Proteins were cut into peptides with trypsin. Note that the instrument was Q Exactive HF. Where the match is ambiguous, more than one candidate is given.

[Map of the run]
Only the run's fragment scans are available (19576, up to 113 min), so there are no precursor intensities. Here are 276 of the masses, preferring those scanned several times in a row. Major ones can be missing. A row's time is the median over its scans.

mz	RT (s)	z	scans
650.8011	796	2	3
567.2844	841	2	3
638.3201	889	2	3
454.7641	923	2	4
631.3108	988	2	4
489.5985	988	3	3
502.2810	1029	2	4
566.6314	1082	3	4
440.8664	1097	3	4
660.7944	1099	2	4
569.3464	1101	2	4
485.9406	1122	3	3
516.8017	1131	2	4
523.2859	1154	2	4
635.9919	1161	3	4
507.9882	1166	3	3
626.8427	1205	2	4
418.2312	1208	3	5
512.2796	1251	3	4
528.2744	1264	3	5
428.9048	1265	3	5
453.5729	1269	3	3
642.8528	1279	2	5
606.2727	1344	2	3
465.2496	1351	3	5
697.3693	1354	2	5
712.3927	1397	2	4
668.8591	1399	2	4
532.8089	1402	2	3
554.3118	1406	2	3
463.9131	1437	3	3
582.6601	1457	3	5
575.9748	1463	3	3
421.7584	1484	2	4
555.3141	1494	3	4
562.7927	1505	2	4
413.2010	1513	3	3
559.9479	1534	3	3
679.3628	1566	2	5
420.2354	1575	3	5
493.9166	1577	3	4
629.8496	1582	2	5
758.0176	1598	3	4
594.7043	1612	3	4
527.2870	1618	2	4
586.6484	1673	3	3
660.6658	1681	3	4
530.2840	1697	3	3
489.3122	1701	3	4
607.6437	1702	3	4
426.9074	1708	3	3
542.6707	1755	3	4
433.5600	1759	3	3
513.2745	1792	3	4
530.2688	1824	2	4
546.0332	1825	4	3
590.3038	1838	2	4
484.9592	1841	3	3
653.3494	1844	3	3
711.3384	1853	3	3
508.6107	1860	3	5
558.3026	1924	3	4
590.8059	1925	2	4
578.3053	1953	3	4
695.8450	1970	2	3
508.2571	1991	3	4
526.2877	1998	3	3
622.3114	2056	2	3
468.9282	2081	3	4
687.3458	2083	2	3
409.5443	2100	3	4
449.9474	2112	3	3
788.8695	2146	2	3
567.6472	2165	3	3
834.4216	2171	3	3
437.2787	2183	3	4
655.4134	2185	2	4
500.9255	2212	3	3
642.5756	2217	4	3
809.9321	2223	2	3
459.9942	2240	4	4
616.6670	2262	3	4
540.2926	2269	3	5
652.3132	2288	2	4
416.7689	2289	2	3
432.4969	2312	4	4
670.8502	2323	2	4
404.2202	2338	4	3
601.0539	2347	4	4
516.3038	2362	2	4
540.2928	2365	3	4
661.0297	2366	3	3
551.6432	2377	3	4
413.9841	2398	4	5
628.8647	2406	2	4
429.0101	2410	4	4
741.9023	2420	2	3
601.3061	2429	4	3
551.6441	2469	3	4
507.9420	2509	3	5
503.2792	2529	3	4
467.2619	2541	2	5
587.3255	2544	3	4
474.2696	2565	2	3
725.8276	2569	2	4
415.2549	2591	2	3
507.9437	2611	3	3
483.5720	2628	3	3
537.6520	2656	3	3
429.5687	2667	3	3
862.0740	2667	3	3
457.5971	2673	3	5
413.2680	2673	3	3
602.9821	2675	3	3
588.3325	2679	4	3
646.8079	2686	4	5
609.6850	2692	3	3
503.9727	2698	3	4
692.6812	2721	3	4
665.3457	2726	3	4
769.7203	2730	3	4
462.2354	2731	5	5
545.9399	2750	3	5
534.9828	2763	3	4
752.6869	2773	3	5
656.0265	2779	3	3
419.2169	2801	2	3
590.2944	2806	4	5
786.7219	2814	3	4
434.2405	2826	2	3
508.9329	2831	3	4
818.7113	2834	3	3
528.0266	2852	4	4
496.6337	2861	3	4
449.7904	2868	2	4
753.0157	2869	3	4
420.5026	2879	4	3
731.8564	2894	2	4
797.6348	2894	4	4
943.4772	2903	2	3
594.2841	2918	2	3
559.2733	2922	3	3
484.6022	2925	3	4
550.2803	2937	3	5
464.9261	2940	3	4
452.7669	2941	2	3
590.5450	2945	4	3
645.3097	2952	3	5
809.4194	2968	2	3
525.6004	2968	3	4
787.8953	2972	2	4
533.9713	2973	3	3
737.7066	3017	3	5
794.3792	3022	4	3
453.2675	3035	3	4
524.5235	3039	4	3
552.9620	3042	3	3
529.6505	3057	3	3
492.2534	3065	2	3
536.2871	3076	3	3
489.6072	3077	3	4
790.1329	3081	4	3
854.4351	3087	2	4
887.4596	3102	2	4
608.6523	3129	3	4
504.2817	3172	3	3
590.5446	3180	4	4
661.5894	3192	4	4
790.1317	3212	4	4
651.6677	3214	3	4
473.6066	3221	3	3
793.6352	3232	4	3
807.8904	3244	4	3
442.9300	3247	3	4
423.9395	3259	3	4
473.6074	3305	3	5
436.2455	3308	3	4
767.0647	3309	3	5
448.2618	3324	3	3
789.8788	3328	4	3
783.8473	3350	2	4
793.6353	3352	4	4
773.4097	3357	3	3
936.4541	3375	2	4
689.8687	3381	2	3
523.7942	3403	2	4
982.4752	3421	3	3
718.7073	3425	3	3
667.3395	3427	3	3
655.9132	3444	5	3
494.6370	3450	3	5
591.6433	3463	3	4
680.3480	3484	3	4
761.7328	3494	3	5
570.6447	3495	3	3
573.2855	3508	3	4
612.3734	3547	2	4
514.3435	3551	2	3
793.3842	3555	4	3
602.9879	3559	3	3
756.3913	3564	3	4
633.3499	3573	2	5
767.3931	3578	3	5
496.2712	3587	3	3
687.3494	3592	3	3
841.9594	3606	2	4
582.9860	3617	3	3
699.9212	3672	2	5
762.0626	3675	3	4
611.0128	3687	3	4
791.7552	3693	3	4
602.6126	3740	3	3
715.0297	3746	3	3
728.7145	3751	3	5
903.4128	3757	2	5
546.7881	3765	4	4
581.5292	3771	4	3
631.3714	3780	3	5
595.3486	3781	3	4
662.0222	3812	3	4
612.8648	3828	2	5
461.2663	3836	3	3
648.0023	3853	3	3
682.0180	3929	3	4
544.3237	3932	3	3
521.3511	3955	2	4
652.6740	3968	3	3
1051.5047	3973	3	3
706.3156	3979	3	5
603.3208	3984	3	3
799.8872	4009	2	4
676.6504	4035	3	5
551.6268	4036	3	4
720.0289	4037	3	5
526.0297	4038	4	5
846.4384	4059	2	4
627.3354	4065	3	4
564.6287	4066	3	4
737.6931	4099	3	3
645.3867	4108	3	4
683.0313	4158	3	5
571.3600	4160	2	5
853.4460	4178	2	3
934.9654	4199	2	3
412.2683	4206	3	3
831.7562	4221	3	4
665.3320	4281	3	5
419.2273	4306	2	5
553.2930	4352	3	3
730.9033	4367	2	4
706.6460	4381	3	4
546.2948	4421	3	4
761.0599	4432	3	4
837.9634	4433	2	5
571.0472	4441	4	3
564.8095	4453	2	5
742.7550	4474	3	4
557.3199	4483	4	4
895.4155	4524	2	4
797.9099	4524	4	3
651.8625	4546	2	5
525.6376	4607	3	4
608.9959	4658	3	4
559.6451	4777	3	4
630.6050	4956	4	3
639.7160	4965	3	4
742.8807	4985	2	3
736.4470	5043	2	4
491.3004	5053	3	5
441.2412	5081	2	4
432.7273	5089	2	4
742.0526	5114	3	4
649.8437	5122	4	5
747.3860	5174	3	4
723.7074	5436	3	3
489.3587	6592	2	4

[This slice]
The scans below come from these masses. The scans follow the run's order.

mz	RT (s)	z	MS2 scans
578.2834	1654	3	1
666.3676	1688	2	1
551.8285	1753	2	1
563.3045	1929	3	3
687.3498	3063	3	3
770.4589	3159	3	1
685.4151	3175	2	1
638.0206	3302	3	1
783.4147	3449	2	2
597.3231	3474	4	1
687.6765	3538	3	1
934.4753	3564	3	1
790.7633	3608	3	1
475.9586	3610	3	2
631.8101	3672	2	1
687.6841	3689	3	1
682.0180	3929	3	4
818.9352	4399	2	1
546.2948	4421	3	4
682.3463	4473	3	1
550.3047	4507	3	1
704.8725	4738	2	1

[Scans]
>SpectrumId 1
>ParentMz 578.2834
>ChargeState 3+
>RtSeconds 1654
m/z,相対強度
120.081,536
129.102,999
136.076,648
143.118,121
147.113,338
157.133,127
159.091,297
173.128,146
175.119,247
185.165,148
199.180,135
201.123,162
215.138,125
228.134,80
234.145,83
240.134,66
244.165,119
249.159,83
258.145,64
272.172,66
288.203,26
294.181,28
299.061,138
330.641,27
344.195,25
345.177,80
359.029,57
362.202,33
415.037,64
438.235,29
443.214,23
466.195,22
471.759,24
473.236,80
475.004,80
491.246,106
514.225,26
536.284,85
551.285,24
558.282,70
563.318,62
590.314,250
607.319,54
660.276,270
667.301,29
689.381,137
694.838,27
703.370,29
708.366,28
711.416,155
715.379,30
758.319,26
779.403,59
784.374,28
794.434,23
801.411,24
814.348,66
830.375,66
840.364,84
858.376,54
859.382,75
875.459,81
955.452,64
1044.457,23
Rank 1: MRQEDPTWVVEQSK [firm]
Assignments: y1 = 147.11, y2 = 234.15, y3 = 362.20, y4 = 491.25, y5 = 590.31, y6 = 689.38, y7 = 875.46, y7 2+ = 438.24, b5 = 660.28, b5 2+ = 330.64, b7 = 858.38, b8 = 1044.46, y1-H2O = 129.10, y3-H2O = 344.20, y3-NH3 = 345.18, y4-H2O = 473.24, b7-H2O = 840.36, W immonium = 159.09

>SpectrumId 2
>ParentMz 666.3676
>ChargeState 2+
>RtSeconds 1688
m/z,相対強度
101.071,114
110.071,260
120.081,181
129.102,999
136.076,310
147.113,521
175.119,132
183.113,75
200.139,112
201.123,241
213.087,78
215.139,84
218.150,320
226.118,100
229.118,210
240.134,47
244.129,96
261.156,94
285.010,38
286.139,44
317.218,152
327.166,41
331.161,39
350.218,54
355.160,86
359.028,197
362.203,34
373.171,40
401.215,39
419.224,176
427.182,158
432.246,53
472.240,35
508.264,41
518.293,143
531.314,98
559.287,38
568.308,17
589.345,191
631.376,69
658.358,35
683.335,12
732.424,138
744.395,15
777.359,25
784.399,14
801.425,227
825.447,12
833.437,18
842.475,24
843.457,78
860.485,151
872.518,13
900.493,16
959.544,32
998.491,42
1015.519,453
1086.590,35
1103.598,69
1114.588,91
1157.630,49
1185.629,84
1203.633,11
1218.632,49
Rank 1: IDSGVQTIVGTNK [good]
Assignments: y1 = 147.11, y2 = 261.16, y3 = 362.20, y4 = 419.22, y5 = 518.29, y6 = 631.38, y7 = 732.42, y8 = 860.49, y9 = 959.54, y11 = 1103.60, y12 = 1218.63, b2 = 229.12, b4 = 373.17, b5 = 472.24, y1-H2O = 129.10, y2-NH3 = 244.13, y4-H2O = 401.22, y8-H2O = 842.48, y8-NH3 = 843.46, b4-H2O = 355.16, b7-H2O = 683.34, a2 = 201.12, Q immonium = 101.07

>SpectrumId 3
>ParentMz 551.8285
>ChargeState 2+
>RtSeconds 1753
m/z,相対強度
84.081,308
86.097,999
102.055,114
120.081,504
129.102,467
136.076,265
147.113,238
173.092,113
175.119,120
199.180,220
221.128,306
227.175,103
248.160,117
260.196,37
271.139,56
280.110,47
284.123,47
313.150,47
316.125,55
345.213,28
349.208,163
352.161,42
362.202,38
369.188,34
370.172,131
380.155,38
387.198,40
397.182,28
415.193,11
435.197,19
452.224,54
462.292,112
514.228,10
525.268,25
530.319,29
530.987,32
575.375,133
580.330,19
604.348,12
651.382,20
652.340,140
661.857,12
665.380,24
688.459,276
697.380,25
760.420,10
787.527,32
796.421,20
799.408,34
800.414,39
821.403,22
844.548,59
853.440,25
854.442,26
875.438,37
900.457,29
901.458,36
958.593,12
Rank 1: GSNGVIIITTK [firm]
Assignments: y1 = 147.11, y2 = 248.16, y3 = 349.21, y4 = 462.29, y5 = 575.38, y6 = 688.46, y7 = 787.53, y8 = 844.55, y9 = 958.59, b4 = 316.13, b5 = 415.19, y1-H2O = 129.10, b5-H2O = 397.18, a5 = 387.20, int(NGV) = 271.14, K-NH3 immonium = 84.08, L/I immonium = 86.10

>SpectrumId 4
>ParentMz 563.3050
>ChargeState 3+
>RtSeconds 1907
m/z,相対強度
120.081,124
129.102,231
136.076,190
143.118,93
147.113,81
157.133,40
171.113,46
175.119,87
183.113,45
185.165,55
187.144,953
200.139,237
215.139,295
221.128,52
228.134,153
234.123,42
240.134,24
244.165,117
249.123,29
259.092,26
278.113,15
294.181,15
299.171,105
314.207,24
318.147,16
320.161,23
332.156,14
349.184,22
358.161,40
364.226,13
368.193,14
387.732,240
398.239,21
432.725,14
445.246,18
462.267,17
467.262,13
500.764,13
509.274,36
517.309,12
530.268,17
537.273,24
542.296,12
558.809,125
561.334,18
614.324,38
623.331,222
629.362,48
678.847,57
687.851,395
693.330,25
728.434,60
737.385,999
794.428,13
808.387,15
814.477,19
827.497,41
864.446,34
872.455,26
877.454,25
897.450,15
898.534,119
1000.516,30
Rank 1: TIVEEVQDGRVISSR [firm]
Assignments: y1 = 175.12, y3 = 349.18, y4 = 462.27, y5 = 561.33, y7 2+ = 387.73, y8 2+ = 445.25, y9 2+ = 509.27, y10 2+ = 558.81, y11 2+ = 623.33, y12 2+ = 687.85, y13 2+ = 737.39, b2 = 215.14, b3 = 314.21, y3-NH3 = 332.16, y8-NH3 = 872.46, y9-NH3 = 1000.52, y9-NH3 2+ = 500.76, y11-H2O 2+ = 614.32, y12-H2O 2+ = 678.85, a2 = 187.14, int(VQ-CO) = 200.14, int(VQ) = 228.13, int(EE) = 259.09, int(VEE) = 358.16

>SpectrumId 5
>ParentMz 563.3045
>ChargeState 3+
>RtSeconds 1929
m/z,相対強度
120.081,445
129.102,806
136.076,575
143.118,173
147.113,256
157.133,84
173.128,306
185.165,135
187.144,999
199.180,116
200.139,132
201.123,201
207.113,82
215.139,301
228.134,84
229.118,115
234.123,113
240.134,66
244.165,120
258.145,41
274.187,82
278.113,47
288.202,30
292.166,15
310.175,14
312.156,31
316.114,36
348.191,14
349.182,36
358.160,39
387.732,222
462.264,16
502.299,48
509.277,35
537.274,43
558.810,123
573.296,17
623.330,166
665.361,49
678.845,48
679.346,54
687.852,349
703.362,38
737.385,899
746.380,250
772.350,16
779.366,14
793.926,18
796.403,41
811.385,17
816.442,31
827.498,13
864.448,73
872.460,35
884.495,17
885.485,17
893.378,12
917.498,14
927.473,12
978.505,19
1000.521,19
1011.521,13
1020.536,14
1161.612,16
The same precursor as scan 4 and at about the same time. Recurring here: that scan's y3, y4, y7 2+, y9 2+, y10 2+, y11 2+, y12 2+ and y13 2+.
Rank 1: TIVEEVQDGRVISSR [firm]
Assignments: y3 = 349.18, y4 = 462.26, y7 2+ = 387.73, y9 2+ = 509.28, y10 2+ = 558.81, y11 2+ = 623.33, y12 2+ = 687.85, y13 2+ = 737.39, y14 2+ = 793.93, b2 = 215.14, y8-NH3 = 872.46, y9-NH3 = 1000.52, y12-H2O 2+ = 678.85, a2 = 187.14, int(IS-CO) = 173.13, int(VQ-CO) = 200.14, int(IS) = 201.12, int(VQ) = 228.13, int(VE) = 229.12, int(VEE) = 358.16, y12-H2O 2+ isotope = 679.35

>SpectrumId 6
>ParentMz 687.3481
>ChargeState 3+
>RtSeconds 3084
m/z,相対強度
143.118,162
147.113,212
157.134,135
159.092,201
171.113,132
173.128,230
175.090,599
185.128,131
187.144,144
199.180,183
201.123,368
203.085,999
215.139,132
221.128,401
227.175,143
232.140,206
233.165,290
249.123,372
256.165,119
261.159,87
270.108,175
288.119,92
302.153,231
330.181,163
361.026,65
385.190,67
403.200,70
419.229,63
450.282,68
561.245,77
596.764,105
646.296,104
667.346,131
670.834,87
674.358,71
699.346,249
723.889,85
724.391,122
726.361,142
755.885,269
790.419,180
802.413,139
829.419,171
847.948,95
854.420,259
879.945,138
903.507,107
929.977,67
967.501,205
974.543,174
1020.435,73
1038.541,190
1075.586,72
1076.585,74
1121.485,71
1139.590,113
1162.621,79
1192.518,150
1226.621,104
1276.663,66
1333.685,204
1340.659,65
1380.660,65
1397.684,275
Rank 1: MAVTFIGNSTAIQEM[+15.9949]FKR [firm]
Assignments: y3 = 450.28, y5 = 726.36, y6 = 854.42, y7 = 967.50, y8 = 1038.54, y9 = 1139.59, y10 = 1226.62, y11 = 1340.66, y11 2+ = 670.83, y12 = 1397.68, y12 2+ = 699.35, y13 2+ = 755.89, y14 2+ = 829.42, y15 2+ = 879.95, b2 = 203.09, b3 = 302.15, b4 = 403.20, y6-CH4SO = 790.42, y7-CH4SO = 903.51, y8-CH4SO = 974.54, y9-CH4SO = 1075.59, y10-CH4SO = 1162.62, y11-CH4SO = 1276.66, y12-CH4SO = 1333.69, y12-NH3 = 1380.66, y12-CH4SO 2+ = 667.35, y13-CH4SO 2+ = 723.89, y15-CH4SO 2+ = 847.95, b4-H2O = 385.19, a2 = 175.09, int(AV-CO) = 143.12, int(AI-CO) = 157.13, int(AV) = 171.11, int(VT-CO) = 173.13, int(AI) = 185.13, int(VT) = 201.12, int(TF-CO) = 221.13, int(FI-CO) = 233.17, int(TF) = 249.12, int(FI) = 261.16, int(AVTF) = 419.23, y13-CH4SO 2+ isotope = 724.39, y9-CH4SO isotope = 1076.59

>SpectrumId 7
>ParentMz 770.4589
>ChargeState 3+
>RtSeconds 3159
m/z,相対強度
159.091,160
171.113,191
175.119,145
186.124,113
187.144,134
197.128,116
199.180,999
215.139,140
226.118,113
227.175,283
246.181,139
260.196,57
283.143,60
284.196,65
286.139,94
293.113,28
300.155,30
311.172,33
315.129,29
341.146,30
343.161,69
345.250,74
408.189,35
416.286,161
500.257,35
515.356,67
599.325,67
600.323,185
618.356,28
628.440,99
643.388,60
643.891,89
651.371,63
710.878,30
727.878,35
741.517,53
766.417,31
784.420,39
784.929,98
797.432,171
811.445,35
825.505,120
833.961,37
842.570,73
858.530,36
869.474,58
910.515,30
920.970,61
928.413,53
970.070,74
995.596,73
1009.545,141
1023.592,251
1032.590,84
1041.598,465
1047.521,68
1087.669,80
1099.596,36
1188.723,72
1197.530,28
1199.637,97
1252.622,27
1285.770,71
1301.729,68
Rank 1: LIGSAQRVPTPTGSTTILVAVVK picked at isotope +1 [firm]
Assignments: y2 = 246.18, y3 = 345.25, y4 = 416.29, y5 = 515.36, y6 = 628.44, y7 = 741.52, y8 = 842.57, y11 = 1087.67, y12 = 1188.72, y13 = 1285.77, y13 2+ = 643.39, y21 2+ = 1041.60, b2 = 227.18, b3 = 284.20, b10 = 1023.59, b16 2+ = 784.42, y21-H2O 2+ = 1032.59, a2 = 199.18, a10 = 995.60, int(IG) = 171.11, int(TI-CO) = 187.14, int(VP) = 197.13, int(TI) = 215.14, int(TPT) = 300.16, int(PTGS) = 343.16, y13 2+ isotope = 643.89, b16 2+ isotope = 784.93

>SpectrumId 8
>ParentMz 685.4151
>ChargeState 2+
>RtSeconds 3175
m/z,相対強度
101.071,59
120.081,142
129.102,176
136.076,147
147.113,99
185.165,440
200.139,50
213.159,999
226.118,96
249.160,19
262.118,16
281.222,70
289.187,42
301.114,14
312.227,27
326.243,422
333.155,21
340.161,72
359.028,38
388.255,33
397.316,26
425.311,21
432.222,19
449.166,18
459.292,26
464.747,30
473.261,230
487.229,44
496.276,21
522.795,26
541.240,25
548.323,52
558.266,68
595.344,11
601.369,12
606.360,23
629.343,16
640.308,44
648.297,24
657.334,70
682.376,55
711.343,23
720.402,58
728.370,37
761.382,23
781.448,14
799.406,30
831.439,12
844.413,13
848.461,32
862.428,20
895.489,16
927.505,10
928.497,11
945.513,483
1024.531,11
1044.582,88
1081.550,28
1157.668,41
Rank 1: VLIVPQNFAVAAK [firm]
Assignments: y1 = 147.11, y3 = 289.19, y4 = 388.26, y5 = 459.29, y6 = 606.36, y7 = 720.40, y8 = 848.46, y9 = 945.51, y9 2+ = 473.26, y10 = 1044.58, y10 2+ = 522.80, y11 = 1157.67, b2 = 213.16, b3 = 326.24, b4 = 425.31, y1-H2O = 129.10, y2-H2O = 200.14, y8-NH3 = 831.44, y9-NH3 2+ = 464.75, a2 = 185.17, a4 = 397.32, int(PQ) = 226.12, int(NF) = 262.12, int(NFA) = 333.16, int(PQN) = 340.16, int(NFAV) = 432.22, int(PQNF) = 487.23, int(PQNFA) = 558.27, int(PQNFAV) = 657.33, Q immonium = 101.07, F immonium = 120.08

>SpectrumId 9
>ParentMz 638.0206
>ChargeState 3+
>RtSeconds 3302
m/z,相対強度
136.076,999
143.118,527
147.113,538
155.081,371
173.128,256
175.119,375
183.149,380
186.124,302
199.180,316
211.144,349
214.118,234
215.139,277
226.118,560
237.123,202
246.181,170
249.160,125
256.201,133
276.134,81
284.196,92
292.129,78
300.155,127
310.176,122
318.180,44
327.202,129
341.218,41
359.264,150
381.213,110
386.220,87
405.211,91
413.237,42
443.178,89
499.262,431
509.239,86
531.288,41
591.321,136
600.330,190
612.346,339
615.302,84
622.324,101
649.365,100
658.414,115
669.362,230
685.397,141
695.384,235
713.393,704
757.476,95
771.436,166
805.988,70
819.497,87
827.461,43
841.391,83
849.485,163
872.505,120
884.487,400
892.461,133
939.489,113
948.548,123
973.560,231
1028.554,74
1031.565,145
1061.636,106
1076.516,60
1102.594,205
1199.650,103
Rank 1: NRIDLTPETDVDAILVK [firm]
Assignments: y1 = 147.11, y2 = 246.18, y3 = 359.26, y6 = 658.41, y7 = 757.48, y8 = 872.51, y9 = 973.56, y10 = 1102.59, y11 = 1199.65, y11 2+ = 600.33, b4 = 499.26, b5 = 612.35, b6 = 713.39, b8 = 939.49, y11-H2O 2+ = 591.32, b6-H2O = 695.38, a6 = 685.40, int(DAI) = 300.16, int(DAIL) = 413.24, int(PETD) = 443.18

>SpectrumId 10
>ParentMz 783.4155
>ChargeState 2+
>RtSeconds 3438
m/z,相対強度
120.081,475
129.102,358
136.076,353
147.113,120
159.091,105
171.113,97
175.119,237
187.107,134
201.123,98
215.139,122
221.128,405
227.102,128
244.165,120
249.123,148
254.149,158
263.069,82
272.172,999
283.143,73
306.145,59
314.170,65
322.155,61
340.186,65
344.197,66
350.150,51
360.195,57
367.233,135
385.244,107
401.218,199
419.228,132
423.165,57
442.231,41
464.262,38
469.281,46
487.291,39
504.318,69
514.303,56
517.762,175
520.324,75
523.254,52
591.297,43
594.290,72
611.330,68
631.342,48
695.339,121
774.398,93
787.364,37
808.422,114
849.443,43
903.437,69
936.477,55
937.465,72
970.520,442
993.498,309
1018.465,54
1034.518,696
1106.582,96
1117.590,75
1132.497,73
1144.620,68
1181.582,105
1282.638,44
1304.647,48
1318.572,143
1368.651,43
Rank 1: LGITFPEITAM[+15.9949]QTK [firm]
Assignments: y1 = 147.11, y4 = 523.25, y5 = 594.29, y6 = 695.34, y7 = 808.42, y8 = 937.47, y9 = 1034.52, y9 2+ = 517.76, y10 = 1181.58, y10 2+ = 591.30, y11 = 1282.64, b2 = 171.11, b4 = 385.24, y1-H2O = 129.10, y6-CH4SO = 631.34, y9-CH4SO = 970.52, y10-CH4SO = 1117.59, b4-H2O = 367.23, b5-H2O = 514.30, int(PEI) = 340.19, int(GITF) = 419.23, F immonium = 120.08

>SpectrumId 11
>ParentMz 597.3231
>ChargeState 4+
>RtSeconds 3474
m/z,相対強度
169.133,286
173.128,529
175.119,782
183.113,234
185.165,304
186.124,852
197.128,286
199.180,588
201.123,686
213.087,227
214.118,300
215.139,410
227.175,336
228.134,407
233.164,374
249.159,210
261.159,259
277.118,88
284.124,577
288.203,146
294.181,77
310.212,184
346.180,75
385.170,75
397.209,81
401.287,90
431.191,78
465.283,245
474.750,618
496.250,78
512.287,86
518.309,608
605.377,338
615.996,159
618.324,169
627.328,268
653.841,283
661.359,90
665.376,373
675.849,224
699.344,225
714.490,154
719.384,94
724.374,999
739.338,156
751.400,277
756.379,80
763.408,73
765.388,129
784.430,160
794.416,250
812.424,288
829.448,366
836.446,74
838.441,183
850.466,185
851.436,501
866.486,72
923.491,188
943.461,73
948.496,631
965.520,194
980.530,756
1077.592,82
Rank 1: REDLANLKTPDALPGEFPFVR picked at isotope +1 [good]
Assignments: y1 = 175.12, y4 = 518.31, y5 = 665.38, y6 = 794.42, y7 = 851.44, y8 = 948.50, y8 2+ = 474.75, b6 = 699.34, b7 = 812.42, b11 2+ = 627.33, b13 2+ = 719.38, b14 3+ = 512.29, b4-H2O = 496.25, b8-NH3 = 923.49, b11-H2O 2+ = 618.32, b12-H2O 2+ = 653.84, a7 = 784.43, int(PDA) = 284.12, int(TPDA) = 385.17, int(PDAL) = 397.21, int(PGEF) = 431.19

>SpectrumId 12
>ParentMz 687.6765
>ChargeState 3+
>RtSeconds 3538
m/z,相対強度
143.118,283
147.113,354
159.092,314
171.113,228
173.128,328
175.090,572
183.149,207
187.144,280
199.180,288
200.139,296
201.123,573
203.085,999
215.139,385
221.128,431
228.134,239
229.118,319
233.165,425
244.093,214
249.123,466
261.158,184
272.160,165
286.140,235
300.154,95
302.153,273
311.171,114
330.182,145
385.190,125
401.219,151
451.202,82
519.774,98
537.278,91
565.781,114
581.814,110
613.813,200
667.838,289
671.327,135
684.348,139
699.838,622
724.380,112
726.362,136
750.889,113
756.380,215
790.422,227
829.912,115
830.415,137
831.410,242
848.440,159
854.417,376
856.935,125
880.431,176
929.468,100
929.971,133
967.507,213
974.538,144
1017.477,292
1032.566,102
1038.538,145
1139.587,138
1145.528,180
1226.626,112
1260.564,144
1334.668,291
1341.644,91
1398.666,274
Compared with scan 6, the neutral mass is about 0.99 Da heavier. Recurring here: scan 6's b2, b3, y5, y6, y7, y8, y9 and y10. Moved by the same mass, divided by the ion's charge: that scan's y11 to 1341.64, y11 2+ to 671.33, y12 to 1398.67, y12 2+ to 699.84, y13 2+ to 756.38.
Rank 1: MAVTFIGN[+0.9840]STAIQEM[+15.9949]FKR [firm]
Assignments: y5 = 726.36, y6 = 854.42, y7 = 967.51, y8 = 1038.54, y8 2+ = 519.77, y9 = 1139.59, y10 = 1226.63, y10 2+ = 613.81, y11 = 1341.64, y11 2+ = 671.33, y12 = 1398.67, y12 2+ = 699.84, y13 2+ = 756.38, y14 2+ = 829.91, y15 2+ = 880.43, y16 2+ = 929.97, b2 = 203.09, b3 = 302.15, y6-CH4SO = 790.42, y8-CH4SO = 974.54, y10-CH4SO 2+ = 581.81, y12-CH4SO = 1334.67, y12-CH4SO 2+ = 667.84, y13-CH4SO 2+ = 724.38, y15-CH4SO 2+ = 848.44, b4-H2O = 385.19, a2 = 175.09, int(AVT) = 272.16, int(IGN[+0.9840]) = 286.14, y14 2+ isotope = 830.42

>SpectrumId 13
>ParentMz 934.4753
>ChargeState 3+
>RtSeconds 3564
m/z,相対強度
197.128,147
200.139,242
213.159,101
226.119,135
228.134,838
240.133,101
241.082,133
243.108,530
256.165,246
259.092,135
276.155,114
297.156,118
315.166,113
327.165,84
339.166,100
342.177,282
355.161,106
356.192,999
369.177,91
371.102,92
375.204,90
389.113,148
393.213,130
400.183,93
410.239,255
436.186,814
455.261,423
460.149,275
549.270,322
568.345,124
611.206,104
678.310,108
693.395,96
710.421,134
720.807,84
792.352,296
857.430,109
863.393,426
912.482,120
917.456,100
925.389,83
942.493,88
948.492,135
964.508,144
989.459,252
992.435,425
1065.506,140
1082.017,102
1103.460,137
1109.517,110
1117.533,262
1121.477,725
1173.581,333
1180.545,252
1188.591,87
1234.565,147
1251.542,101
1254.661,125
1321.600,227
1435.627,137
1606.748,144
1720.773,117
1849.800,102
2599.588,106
Rank 1: INQVLAALKEN[+0.9840]GINSIEEANEIC[+57.0215]EK picked at isotope +1 [good]
Assignments: y2 = 276.16, y3 = 436.19, y4 = 549.27, y5 = 678.31, y6 = 792.35, y7 = 863.39, y8 = 992.44, y9 = 1121.48, y10 = 1234.57, y11 = 1321.60, y12 = 1435.63, y15 = 1720.77, y16 = 1849.80, y17 2+ = 989.46, y21 2+ = 1173.58, b2 = 228.13, b3 = 356.19, b4 = 455.26, b5 = 568.35, b7 = 710.42, y9-H2O = 1103.46, b3-NH3 = 339.17, b7-NH3 = 693.40, a2 = 200.14, int(VL) = 213.16, int(EE-H2O) = 241.08, int(NQ) = 243.11, int(LAA) = 256.17, int(EE) = 259.09, int(INS-H2O) = 297.16, int(INS) = 315.17, int(NQV) = 342.18, int(N[+0.9840]GIN) = 400.18

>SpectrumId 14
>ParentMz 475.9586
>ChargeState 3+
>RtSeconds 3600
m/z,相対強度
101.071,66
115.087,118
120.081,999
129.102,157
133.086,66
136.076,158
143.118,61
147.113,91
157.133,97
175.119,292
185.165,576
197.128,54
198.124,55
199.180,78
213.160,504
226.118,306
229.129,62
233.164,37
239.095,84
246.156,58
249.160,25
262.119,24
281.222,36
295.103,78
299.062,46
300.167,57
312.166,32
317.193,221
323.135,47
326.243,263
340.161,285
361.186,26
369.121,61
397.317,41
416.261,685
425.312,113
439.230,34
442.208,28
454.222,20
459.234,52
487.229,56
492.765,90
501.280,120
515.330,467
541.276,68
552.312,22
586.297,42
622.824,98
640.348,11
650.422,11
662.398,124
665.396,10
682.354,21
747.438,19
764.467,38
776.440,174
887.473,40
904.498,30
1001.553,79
Rank 1: VLIVPQNFVVAAR [firm]
Assignments: y1 = 175.12, y2 = 246.16, y3 = 317.19, y4 = 416.26, y5 = 515.33, y6 = 662.40, y7 = 776.44, y8 = 904.50, y9 = 1001.55, y9 2+ = 501.28, b2 = 213.16, b3 = 326.24, b4 = 425.31, b6 = 650.42, b7 = 764.47, y2-NH3 = 229.13, y3-NH3 = 300.17, y8-NH3 = 887.47, y9-NH3 2+ = 492.77, b7-NH3 = 747.44, a2 = 185.17, a4 = 397.32, int(VP) = 197.13, int(PQ-CO) = 198.12, int(PQ) = 226.12, int(NF) = 262.12, int(PQN) = 340.16, int(NFV) = 361.19, int(VPQN) = 439.23, int(PQNF) = 487.23, int(PQNFV) = 586.30, Q immonium = 101.07, F immonium = 120.08

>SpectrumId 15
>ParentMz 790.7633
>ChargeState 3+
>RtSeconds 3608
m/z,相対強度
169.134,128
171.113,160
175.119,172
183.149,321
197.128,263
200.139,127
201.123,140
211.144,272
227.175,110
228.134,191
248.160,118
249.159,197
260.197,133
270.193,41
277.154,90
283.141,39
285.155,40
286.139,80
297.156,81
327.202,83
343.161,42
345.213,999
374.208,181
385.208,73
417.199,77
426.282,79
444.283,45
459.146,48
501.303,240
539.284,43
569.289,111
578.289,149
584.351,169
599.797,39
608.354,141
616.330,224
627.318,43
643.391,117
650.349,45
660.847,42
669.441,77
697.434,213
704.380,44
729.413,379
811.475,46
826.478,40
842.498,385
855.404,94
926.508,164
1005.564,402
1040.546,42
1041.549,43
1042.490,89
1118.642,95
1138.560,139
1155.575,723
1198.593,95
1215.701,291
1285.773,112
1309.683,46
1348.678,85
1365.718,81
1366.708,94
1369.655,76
Rank 1: IRGVGTLNDNDPLYIIDGVPTK [firm]
Assignments: y2 = 248.16, y3 = 345.21, y4 = 444.28, y5 = 501.30, y6 = 616.33, y7 = 729.41, y8 = 842.50, y9 = 1005.56, y10 = 1118.64, y11 = 1215.70, y11 2+ = 608.35, b2 = 270.19, b4 = 426.28, b6 = 584.35, b7 = 697.43, b8 = 811.48, b9 = 926.51, b10 = 1040.55, b11 = 1155.58, b11 2+ = 578.29, b13 = 1365.72, y3-H2O = 327.20, b11-NH3 = 1138.56, b11-H2O 2+ = 569.29, b13-NH3 = 1348.68, a7 = 669.44, int(VP-CO) = 169.13, int(PL-CO) = 183.15, int(VP) = 197.13, int(LN-CO) = 200.14, int(PL) = 211.14, int(II) = 227.18, int(LN) = 228.13, int(LY-CO) = 249.16, int(LY) = 277.15, int(IDG) = 286.14, int(LND) = 343.16, int(PLY) = 374.21, int(IDGV) = 385.21, int(NDND) = 459.15, b10 isotope = 1041.55

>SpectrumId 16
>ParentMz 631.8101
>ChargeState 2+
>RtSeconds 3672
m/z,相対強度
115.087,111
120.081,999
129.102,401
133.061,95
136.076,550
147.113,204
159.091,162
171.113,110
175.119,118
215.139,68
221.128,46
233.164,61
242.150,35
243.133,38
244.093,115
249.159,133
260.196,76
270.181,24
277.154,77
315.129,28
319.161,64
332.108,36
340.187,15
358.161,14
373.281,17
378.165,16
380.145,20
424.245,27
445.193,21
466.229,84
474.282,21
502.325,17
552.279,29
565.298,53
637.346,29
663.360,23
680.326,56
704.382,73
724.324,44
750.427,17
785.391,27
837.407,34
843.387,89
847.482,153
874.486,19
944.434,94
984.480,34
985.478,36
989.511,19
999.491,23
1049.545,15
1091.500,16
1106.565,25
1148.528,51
Rank 1: LGFTYDVFGDK picked at isotope +1 [firm]
Assignments: y1 = 147.11, y3 = 319.16, y4 = 466.23, y5 = 565.30, y6 = 680.33, y7 = 843.39, y8 = 944.43, y9 = 1091.50, y10 = 1148.53, b2 = 171.11, y1-H2O = 129.10, int(YDV) = 378.17, int(TYD) = 380.15, F immonium = 120.08, Y immonium = 136.08

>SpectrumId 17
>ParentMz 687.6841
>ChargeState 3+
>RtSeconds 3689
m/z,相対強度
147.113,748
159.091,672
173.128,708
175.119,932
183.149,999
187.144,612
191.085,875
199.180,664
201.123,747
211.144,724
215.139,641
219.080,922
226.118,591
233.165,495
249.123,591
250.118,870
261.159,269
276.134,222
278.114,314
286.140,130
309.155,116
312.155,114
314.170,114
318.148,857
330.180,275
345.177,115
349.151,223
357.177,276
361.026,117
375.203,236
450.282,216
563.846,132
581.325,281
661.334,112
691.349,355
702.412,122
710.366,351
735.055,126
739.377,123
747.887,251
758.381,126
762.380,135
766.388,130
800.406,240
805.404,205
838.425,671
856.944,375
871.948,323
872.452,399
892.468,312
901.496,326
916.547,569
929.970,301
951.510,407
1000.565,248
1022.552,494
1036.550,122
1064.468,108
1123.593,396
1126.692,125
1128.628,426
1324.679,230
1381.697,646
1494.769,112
Rank 1: M[+15.9949]AVTFIGNSTAIQEMFKR picked at isotope +1 [good] or MSVTFIGNSTAIQEMFKR picked at isotope +1 [speculative]
More than one peptide fits the precursor and some of the fragments.
Assignments for the leading candidate: y1 = 175.12, y3 = 450.28, y4 = 581.33, y5 = 710.37, y6 = 838.43, y7 = 951.51, y8 = 1022.55, y9 = 1123.59, y11 = 1324.68, y12 = 1381.70, y12 2+ = 691.35, y13 = 1494.77, y13 2+ = 747.89, y15 2+ = 871.95, b2 = 219.08, b3 = 318.15, y13-NH3 2+ = 739.38, b6-H2O = 661.33, a2 = 191.09, y15 2+ isotope = 872.45

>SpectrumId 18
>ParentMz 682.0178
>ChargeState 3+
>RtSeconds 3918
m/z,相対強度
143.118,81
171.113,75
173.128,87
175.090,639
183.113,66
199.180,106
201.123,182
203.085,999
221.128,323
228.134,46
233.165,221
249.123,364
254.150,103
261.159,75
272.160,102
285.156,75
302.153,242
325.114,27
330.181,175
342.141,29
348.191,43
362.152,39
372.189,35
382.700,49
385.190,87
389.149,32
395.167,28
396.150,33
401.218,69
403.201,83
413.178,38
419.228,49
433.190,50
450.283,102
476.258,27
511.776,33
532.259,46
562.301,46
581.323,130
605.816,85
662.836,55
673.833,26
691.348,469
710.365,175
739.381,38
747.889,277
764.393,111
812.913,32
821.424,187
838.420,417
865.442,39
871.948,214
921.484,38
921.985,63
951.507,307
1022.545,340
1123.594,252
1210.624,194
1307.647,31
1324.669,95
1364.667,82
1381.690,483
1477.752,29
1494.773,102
Compared with scan 6, this peptide measures about 15.99 Da lighter. Recurring here: that scan's b2, b3, b4 and y3. Shifted by that mass: scan 6's y5 to 710.37, y6 to 838.42, y7 to 951.51, y8 to 1022.55, y9 to 1123.59.
Rank 1: MAVTFIGNSTAIQEMFKR [firm]
Assignments: y3 = 450.28, y4 = 581.32, y5 = 710.37, y6 = 838.42, y7 = 951.51, y7 2+ = 476.26, y8 = 1022.55, y8 2+ = 511.78, y9 = 1123.59, y9 2+ = 562.30, y10 = 1210.62, y10 2+ = 605.82, y11 = 1324.67, y11 2+ = 662.84, y12 = 1381.69, y12 2+ = 691.35, y13 = 1494.77, y13 2+ = 747.89, y14 2+ = 821.42, y15 2+ = 871.95, y16 2+ = 921.48, b2 = 203.09, b3 = 302.15, b4 = 403.20, y11-NH3 = 1307.65, y12-NH3 = 1364.67, y13-NH3 = 1477.75, y13-NH3 2+ = 739.38, y14-NH3 2+ = 812.91, b4-H2O = 385.19, b5-H2O = 532.26, a2 = 175.09, int(AV-CO) = 143.12, int(AV) = 171.11, int(VT-CO) = 173.13, int(VT-H2O) = 183.11, int(VT) = 201.12, int(TF-CO) = 221.13, int(FI-CO) = 233.17, int(TF) = 249.12, int(AVT-H2O) = 254.15, int(FI) = 261.16, int(AVT) = 272.16, int(IGN) = 285.16, int(VTF-H2O) = 330.18, int(VTF) = 348.19, int(IGNS) = 372.19, int(QEM) = 389.15, int(AVTF) = 419.23, y16 2+ isotope = 921.99

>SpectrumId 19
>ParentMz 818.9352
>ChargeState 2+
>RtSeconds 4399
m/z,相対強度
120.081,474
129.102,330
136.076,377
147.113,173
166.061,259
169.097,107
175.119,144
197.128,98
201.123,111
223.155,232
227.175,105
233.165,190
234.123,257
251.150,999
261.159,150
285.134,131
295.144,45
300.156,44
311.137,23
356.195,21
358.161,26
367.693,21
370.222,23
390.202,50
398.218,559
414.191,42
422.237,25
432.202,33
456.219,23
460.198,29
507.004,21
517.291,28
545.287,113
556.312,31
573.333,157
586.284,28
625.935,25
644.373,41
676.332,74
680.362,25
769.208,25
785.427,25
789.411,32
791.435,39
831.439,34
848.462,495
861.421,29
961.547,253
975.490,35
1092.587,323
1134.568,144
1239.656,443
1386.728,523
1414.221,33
Rank 1: LHFFMIGFAPLTSR [firm]
Assignments: y1 = 175.12, y5 = 573.33, y6 = 644.37, y7 = 791.44, y8 = 848.46, y9 = 961.55, y10 = 1092.59, y11 = 1239.66, y12 = 1386.73, b2 = 251.15, b3 = 398.22, b4 = 545.29, b5 = 676.33, b6 = 789.41, y5-NH3 = 556.31, y8-NH3 = 831.44, b8-H2O = 975.49, a2 = 223.16, a3 = 370.22, a4 = 517.29, int(AP) = 169.10, int(HF) = 285.13, int(FF) = 295.14, int(HFF) = 432.20, F immonium = 120.08

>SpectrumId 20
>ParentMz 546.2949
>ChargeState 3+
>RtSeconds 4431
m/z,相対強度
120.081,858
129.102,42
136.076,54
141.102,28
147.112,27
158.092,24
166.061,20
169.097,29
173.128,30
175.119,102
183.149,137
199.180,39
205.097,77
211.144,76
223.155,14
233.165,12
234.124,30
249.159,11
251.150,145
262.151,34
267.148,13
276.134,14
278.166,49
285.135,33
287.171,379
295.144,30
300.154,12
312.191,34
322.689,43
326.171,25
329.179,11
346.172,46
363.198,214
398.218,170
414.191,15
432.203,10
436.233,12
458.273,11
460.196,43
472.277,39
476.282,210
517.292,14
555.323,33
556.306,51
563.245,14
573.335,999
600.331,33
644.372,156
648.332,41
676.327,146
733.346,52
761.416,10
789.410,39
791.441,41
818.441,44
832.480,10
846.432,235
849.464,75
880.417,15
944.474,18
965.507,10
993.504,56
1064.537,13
The same neutral mass as scan 19, in a different charge state. The peaks in common include scan 19's b2, b3, b5, b6, y1, y5, y6 and y7.
Rank 1: LHFFMIGFAPLTSR [firm]
Assignments: y1 = 175.12, y2 = 262.15, y3 = 363.20, y4 = 476.28, y5 = 573.34, y5 2+ = 287.17, y6 = 644.37, y6 2+ = 322.69, y7 = 791.44, b2 = 251.15, b3 = 398.22, b5 = 676.33, b6 = 789.41, b7 = 846.43, b8 = 993.50, b9 = 1064.54, y1-NH3 = 158.09, y3-NH3 = 346.17, y4-H2O = 458.27, y5-H2O = 555.32, y5-NH3 = 556.31, y5-H2O 2+ = 278.17, a2 = 223.16, a5 = 648.33, a6 = 761.42, a7 = 818.44, a8 = 965.51, int(AP-CO) = 141.10, int(AP) = 169.10, int(PL-CO) = 183.15, int(GF) = 205.10, int(PL) = 211.14, int(FF-CO) = 267.15, int(GFA) = 276.13, int(HF) = 285.14, int(FF) = 295.14, int(PLT) = 312.19, int(HFF) = 432.20, int(HFFM) = 563.25, F immonium = 120.08

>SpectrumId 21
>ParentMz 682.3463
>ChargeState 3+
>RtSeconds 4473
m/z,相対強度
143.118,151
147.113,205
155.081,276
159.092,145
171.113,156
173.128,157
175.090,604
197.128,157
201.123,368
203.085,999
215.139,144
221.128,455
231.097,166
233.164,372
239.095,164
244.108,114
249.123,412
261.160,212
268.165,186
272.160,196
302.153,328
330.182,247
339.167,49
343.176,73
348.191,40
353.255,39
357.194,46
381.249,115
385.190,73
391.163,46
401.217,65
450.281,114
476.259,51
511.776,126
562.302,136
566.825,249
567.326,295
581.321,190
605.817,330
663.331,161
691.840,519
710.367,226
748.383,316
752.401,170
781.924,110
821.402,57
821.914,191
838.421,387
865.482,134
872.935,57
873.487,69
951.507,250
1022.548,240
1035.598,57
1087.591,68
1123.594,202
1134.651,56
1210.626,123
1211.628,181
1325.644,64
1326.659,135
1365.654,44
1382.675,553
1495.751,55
Against scan 18, this peptide measures about 0.99 Da heavier. Recurring here: that scan's y7, y7 2+, y8, y8 2+, y9, y9 2+, y10 and y10 2+. Moved by the same mass, divided by the ion's charge: that scan's y11 to 1325.64, y11 2+ to 663.33, y12 to 1382.68, y12 2+ to 691.84, y13 to 1495.75.
Rank 1: MAVTFIGN[+0.9840]STAIQEMFKR [firm]
Assignments: y3 = 450.28, y4 = 581.32, y5 = 710.37, y6 = 838.42, y7 = 951.51, y7 2+ = 476.26, y8 = 1022.55, y8 2+ = 511.78, y9 = 1123.59, y9 2+ = 562.30, y10 = 1210.63, y10 2+ = 605.82, y11 = 1325.64, y11 2+ = 663.33, y12 = 1382.68, y12 2+ = 691.84, y13 = 1495.75, y13 2+ = 748.38, y14 2+ = 821.91, b2 = 203.09, b3 = 302.15, y6-NH3 = 821.40, y12-NH3 = 1365.65, b4-H2O = 385.19, a2 = 175.09, int(AV-CO) = 143.12, int(AV) = 171.11, int(VT-CO) = 173.13, int(VT) = 201.12, int(TF-CO) = 221.13, int(FI-CO) = 233.16, int(TF) = 249.12, int(FI) = 261.16, int(AVT) = 272.16, int(VTF-H2O) = 330.18, int(VTF) = 348.19, y10 isotope = 1211.63

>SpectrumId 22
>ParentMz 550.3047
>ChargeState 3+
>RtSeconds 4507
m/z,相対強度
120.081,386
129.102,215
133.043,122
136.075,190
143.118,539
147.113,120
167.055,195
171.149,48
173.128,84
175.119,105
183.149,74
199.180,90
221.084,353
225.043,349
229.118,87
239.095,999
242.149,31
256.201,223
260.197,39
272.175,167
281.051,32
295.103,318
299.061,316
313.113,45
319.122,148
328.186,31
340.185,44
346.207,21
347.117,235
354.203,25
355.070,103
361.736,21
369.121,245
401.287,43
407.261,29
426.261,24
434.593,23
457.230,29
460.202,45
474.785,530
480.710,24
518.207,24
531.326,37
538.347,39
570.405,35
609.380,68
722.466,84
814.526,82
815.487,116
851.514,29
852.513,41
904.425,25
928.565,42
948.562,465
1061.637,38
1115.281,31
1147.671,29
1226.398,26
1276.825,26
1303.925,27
Rank 1: AGLC[+57.0215]WIPEIAHLIR [firm]
Assignments: y1 = 175.12, y3 = 401.29, y4 = 538.35, y5 = 609.38, y6 = 722.47, y6 2+ = 361.74, y7 = 851.51, y7 2+ = 426.26, y8 = 948.56, y8 2+ = 474.79, y9 = 1061.64, y9 2+ = 531.33, b3 = 242.15, C(cam) immonium = 133.04

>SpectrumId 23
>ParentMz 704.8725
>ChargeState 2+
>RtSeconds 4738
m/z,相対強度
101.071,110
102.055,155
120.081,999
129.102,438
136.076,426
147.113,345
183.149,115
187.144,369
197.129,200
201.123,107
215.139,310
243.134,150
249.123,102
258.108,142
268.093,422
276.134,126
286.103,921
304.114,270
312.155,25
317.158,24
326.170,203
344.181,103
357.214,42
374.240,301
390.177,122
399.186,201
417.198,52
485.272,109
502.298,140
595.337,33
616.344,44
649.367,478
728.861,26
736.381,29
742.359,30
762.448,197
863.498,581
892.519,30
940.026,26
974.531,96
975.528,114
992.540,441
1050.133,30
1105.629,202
Rank 1: DSTLETIFQNLK [firm]
Assignments: y1 = 147.11, y3 = 374.24, y4 = 502.30, y5 = 649.37, y6 = 762.45, y7 = 863.50, y8 = 992.54, y9 = 1105.63, b3 = 304.11, b4 = 417.20, y1-H2O = 129.10, y3-NH3 = 357.21, y4-NH3 = 485.27, y8-H2O = 974.53, b3-H2O = 286.10, b4-H2O = 399.19, b7-H2O = 742.36, int(TL-CO) = 187.14, int(TL-H2O) = 197.13, int(TL) = 215.14, int(LE) = 243.13, int(FQ) = 276.13, int(TLE-H2O) = 326.17, int(TLE) = 344.18, int(FQN) = 390.18, Q immonium = 101.07, E immonium = 102.06, F immonium = 120.08, y8-H2O isotope = 975.53

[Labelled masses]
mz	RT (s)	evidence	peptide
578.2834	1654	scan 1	MRQEDPTWVVEQSK
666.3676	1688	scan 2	IDSGVQTIVGTNK
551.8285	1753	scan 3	GSNGVIIITTK
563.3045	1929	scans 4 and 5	TIVEEVQDGRVISSR
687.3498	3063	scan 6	MAVTFIGNSTAIQEM[+15.9949]FKR
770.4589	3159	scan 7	LIGSAQRVPTPTGSTTILVAVVK picked at isotope +1
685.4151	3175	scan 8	VLIVPQNFAVAAK
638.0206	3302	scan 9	NRIDLTPETDVDAILVK
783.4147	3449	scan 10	LGITFPEITAM[+15.9949]QTK
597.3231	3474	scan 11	REDLANLKTPDALPGEFPFVR picked at isotope +1
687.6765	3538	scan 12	MAVTFIGN[+0.9840]STAIQEM[+15.9949]FKR
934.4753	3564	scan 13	INQVLAALKEN[+0.9840]GINSIEEANEIC[+57.0215]EK picked at isotope +1
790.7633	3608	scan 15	IRGVGTLNDNDPLYIIDGVPTK
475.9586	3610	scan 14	VLIVPQNFVVAAR
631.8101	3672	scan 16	LGFTYDVFGDK picked at isotope +1
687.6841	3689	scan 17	M[+15.9949]AVTFIGNSTAIQEMFKR picked at isotope +1
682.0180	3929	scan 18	MAVTFIGNSTAIQEMFKR
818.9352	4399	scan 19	LHFFMIGFAPLTSR
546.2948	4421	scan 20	LHFFMIGFAPLTSR
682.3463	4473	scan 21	MAVTFIGN[+0.9840]STAIQEMFKR
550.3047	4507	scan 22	AGLC[+57.0215]WIPEIAHLIR
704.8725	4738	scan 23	DSTLETIFQNLK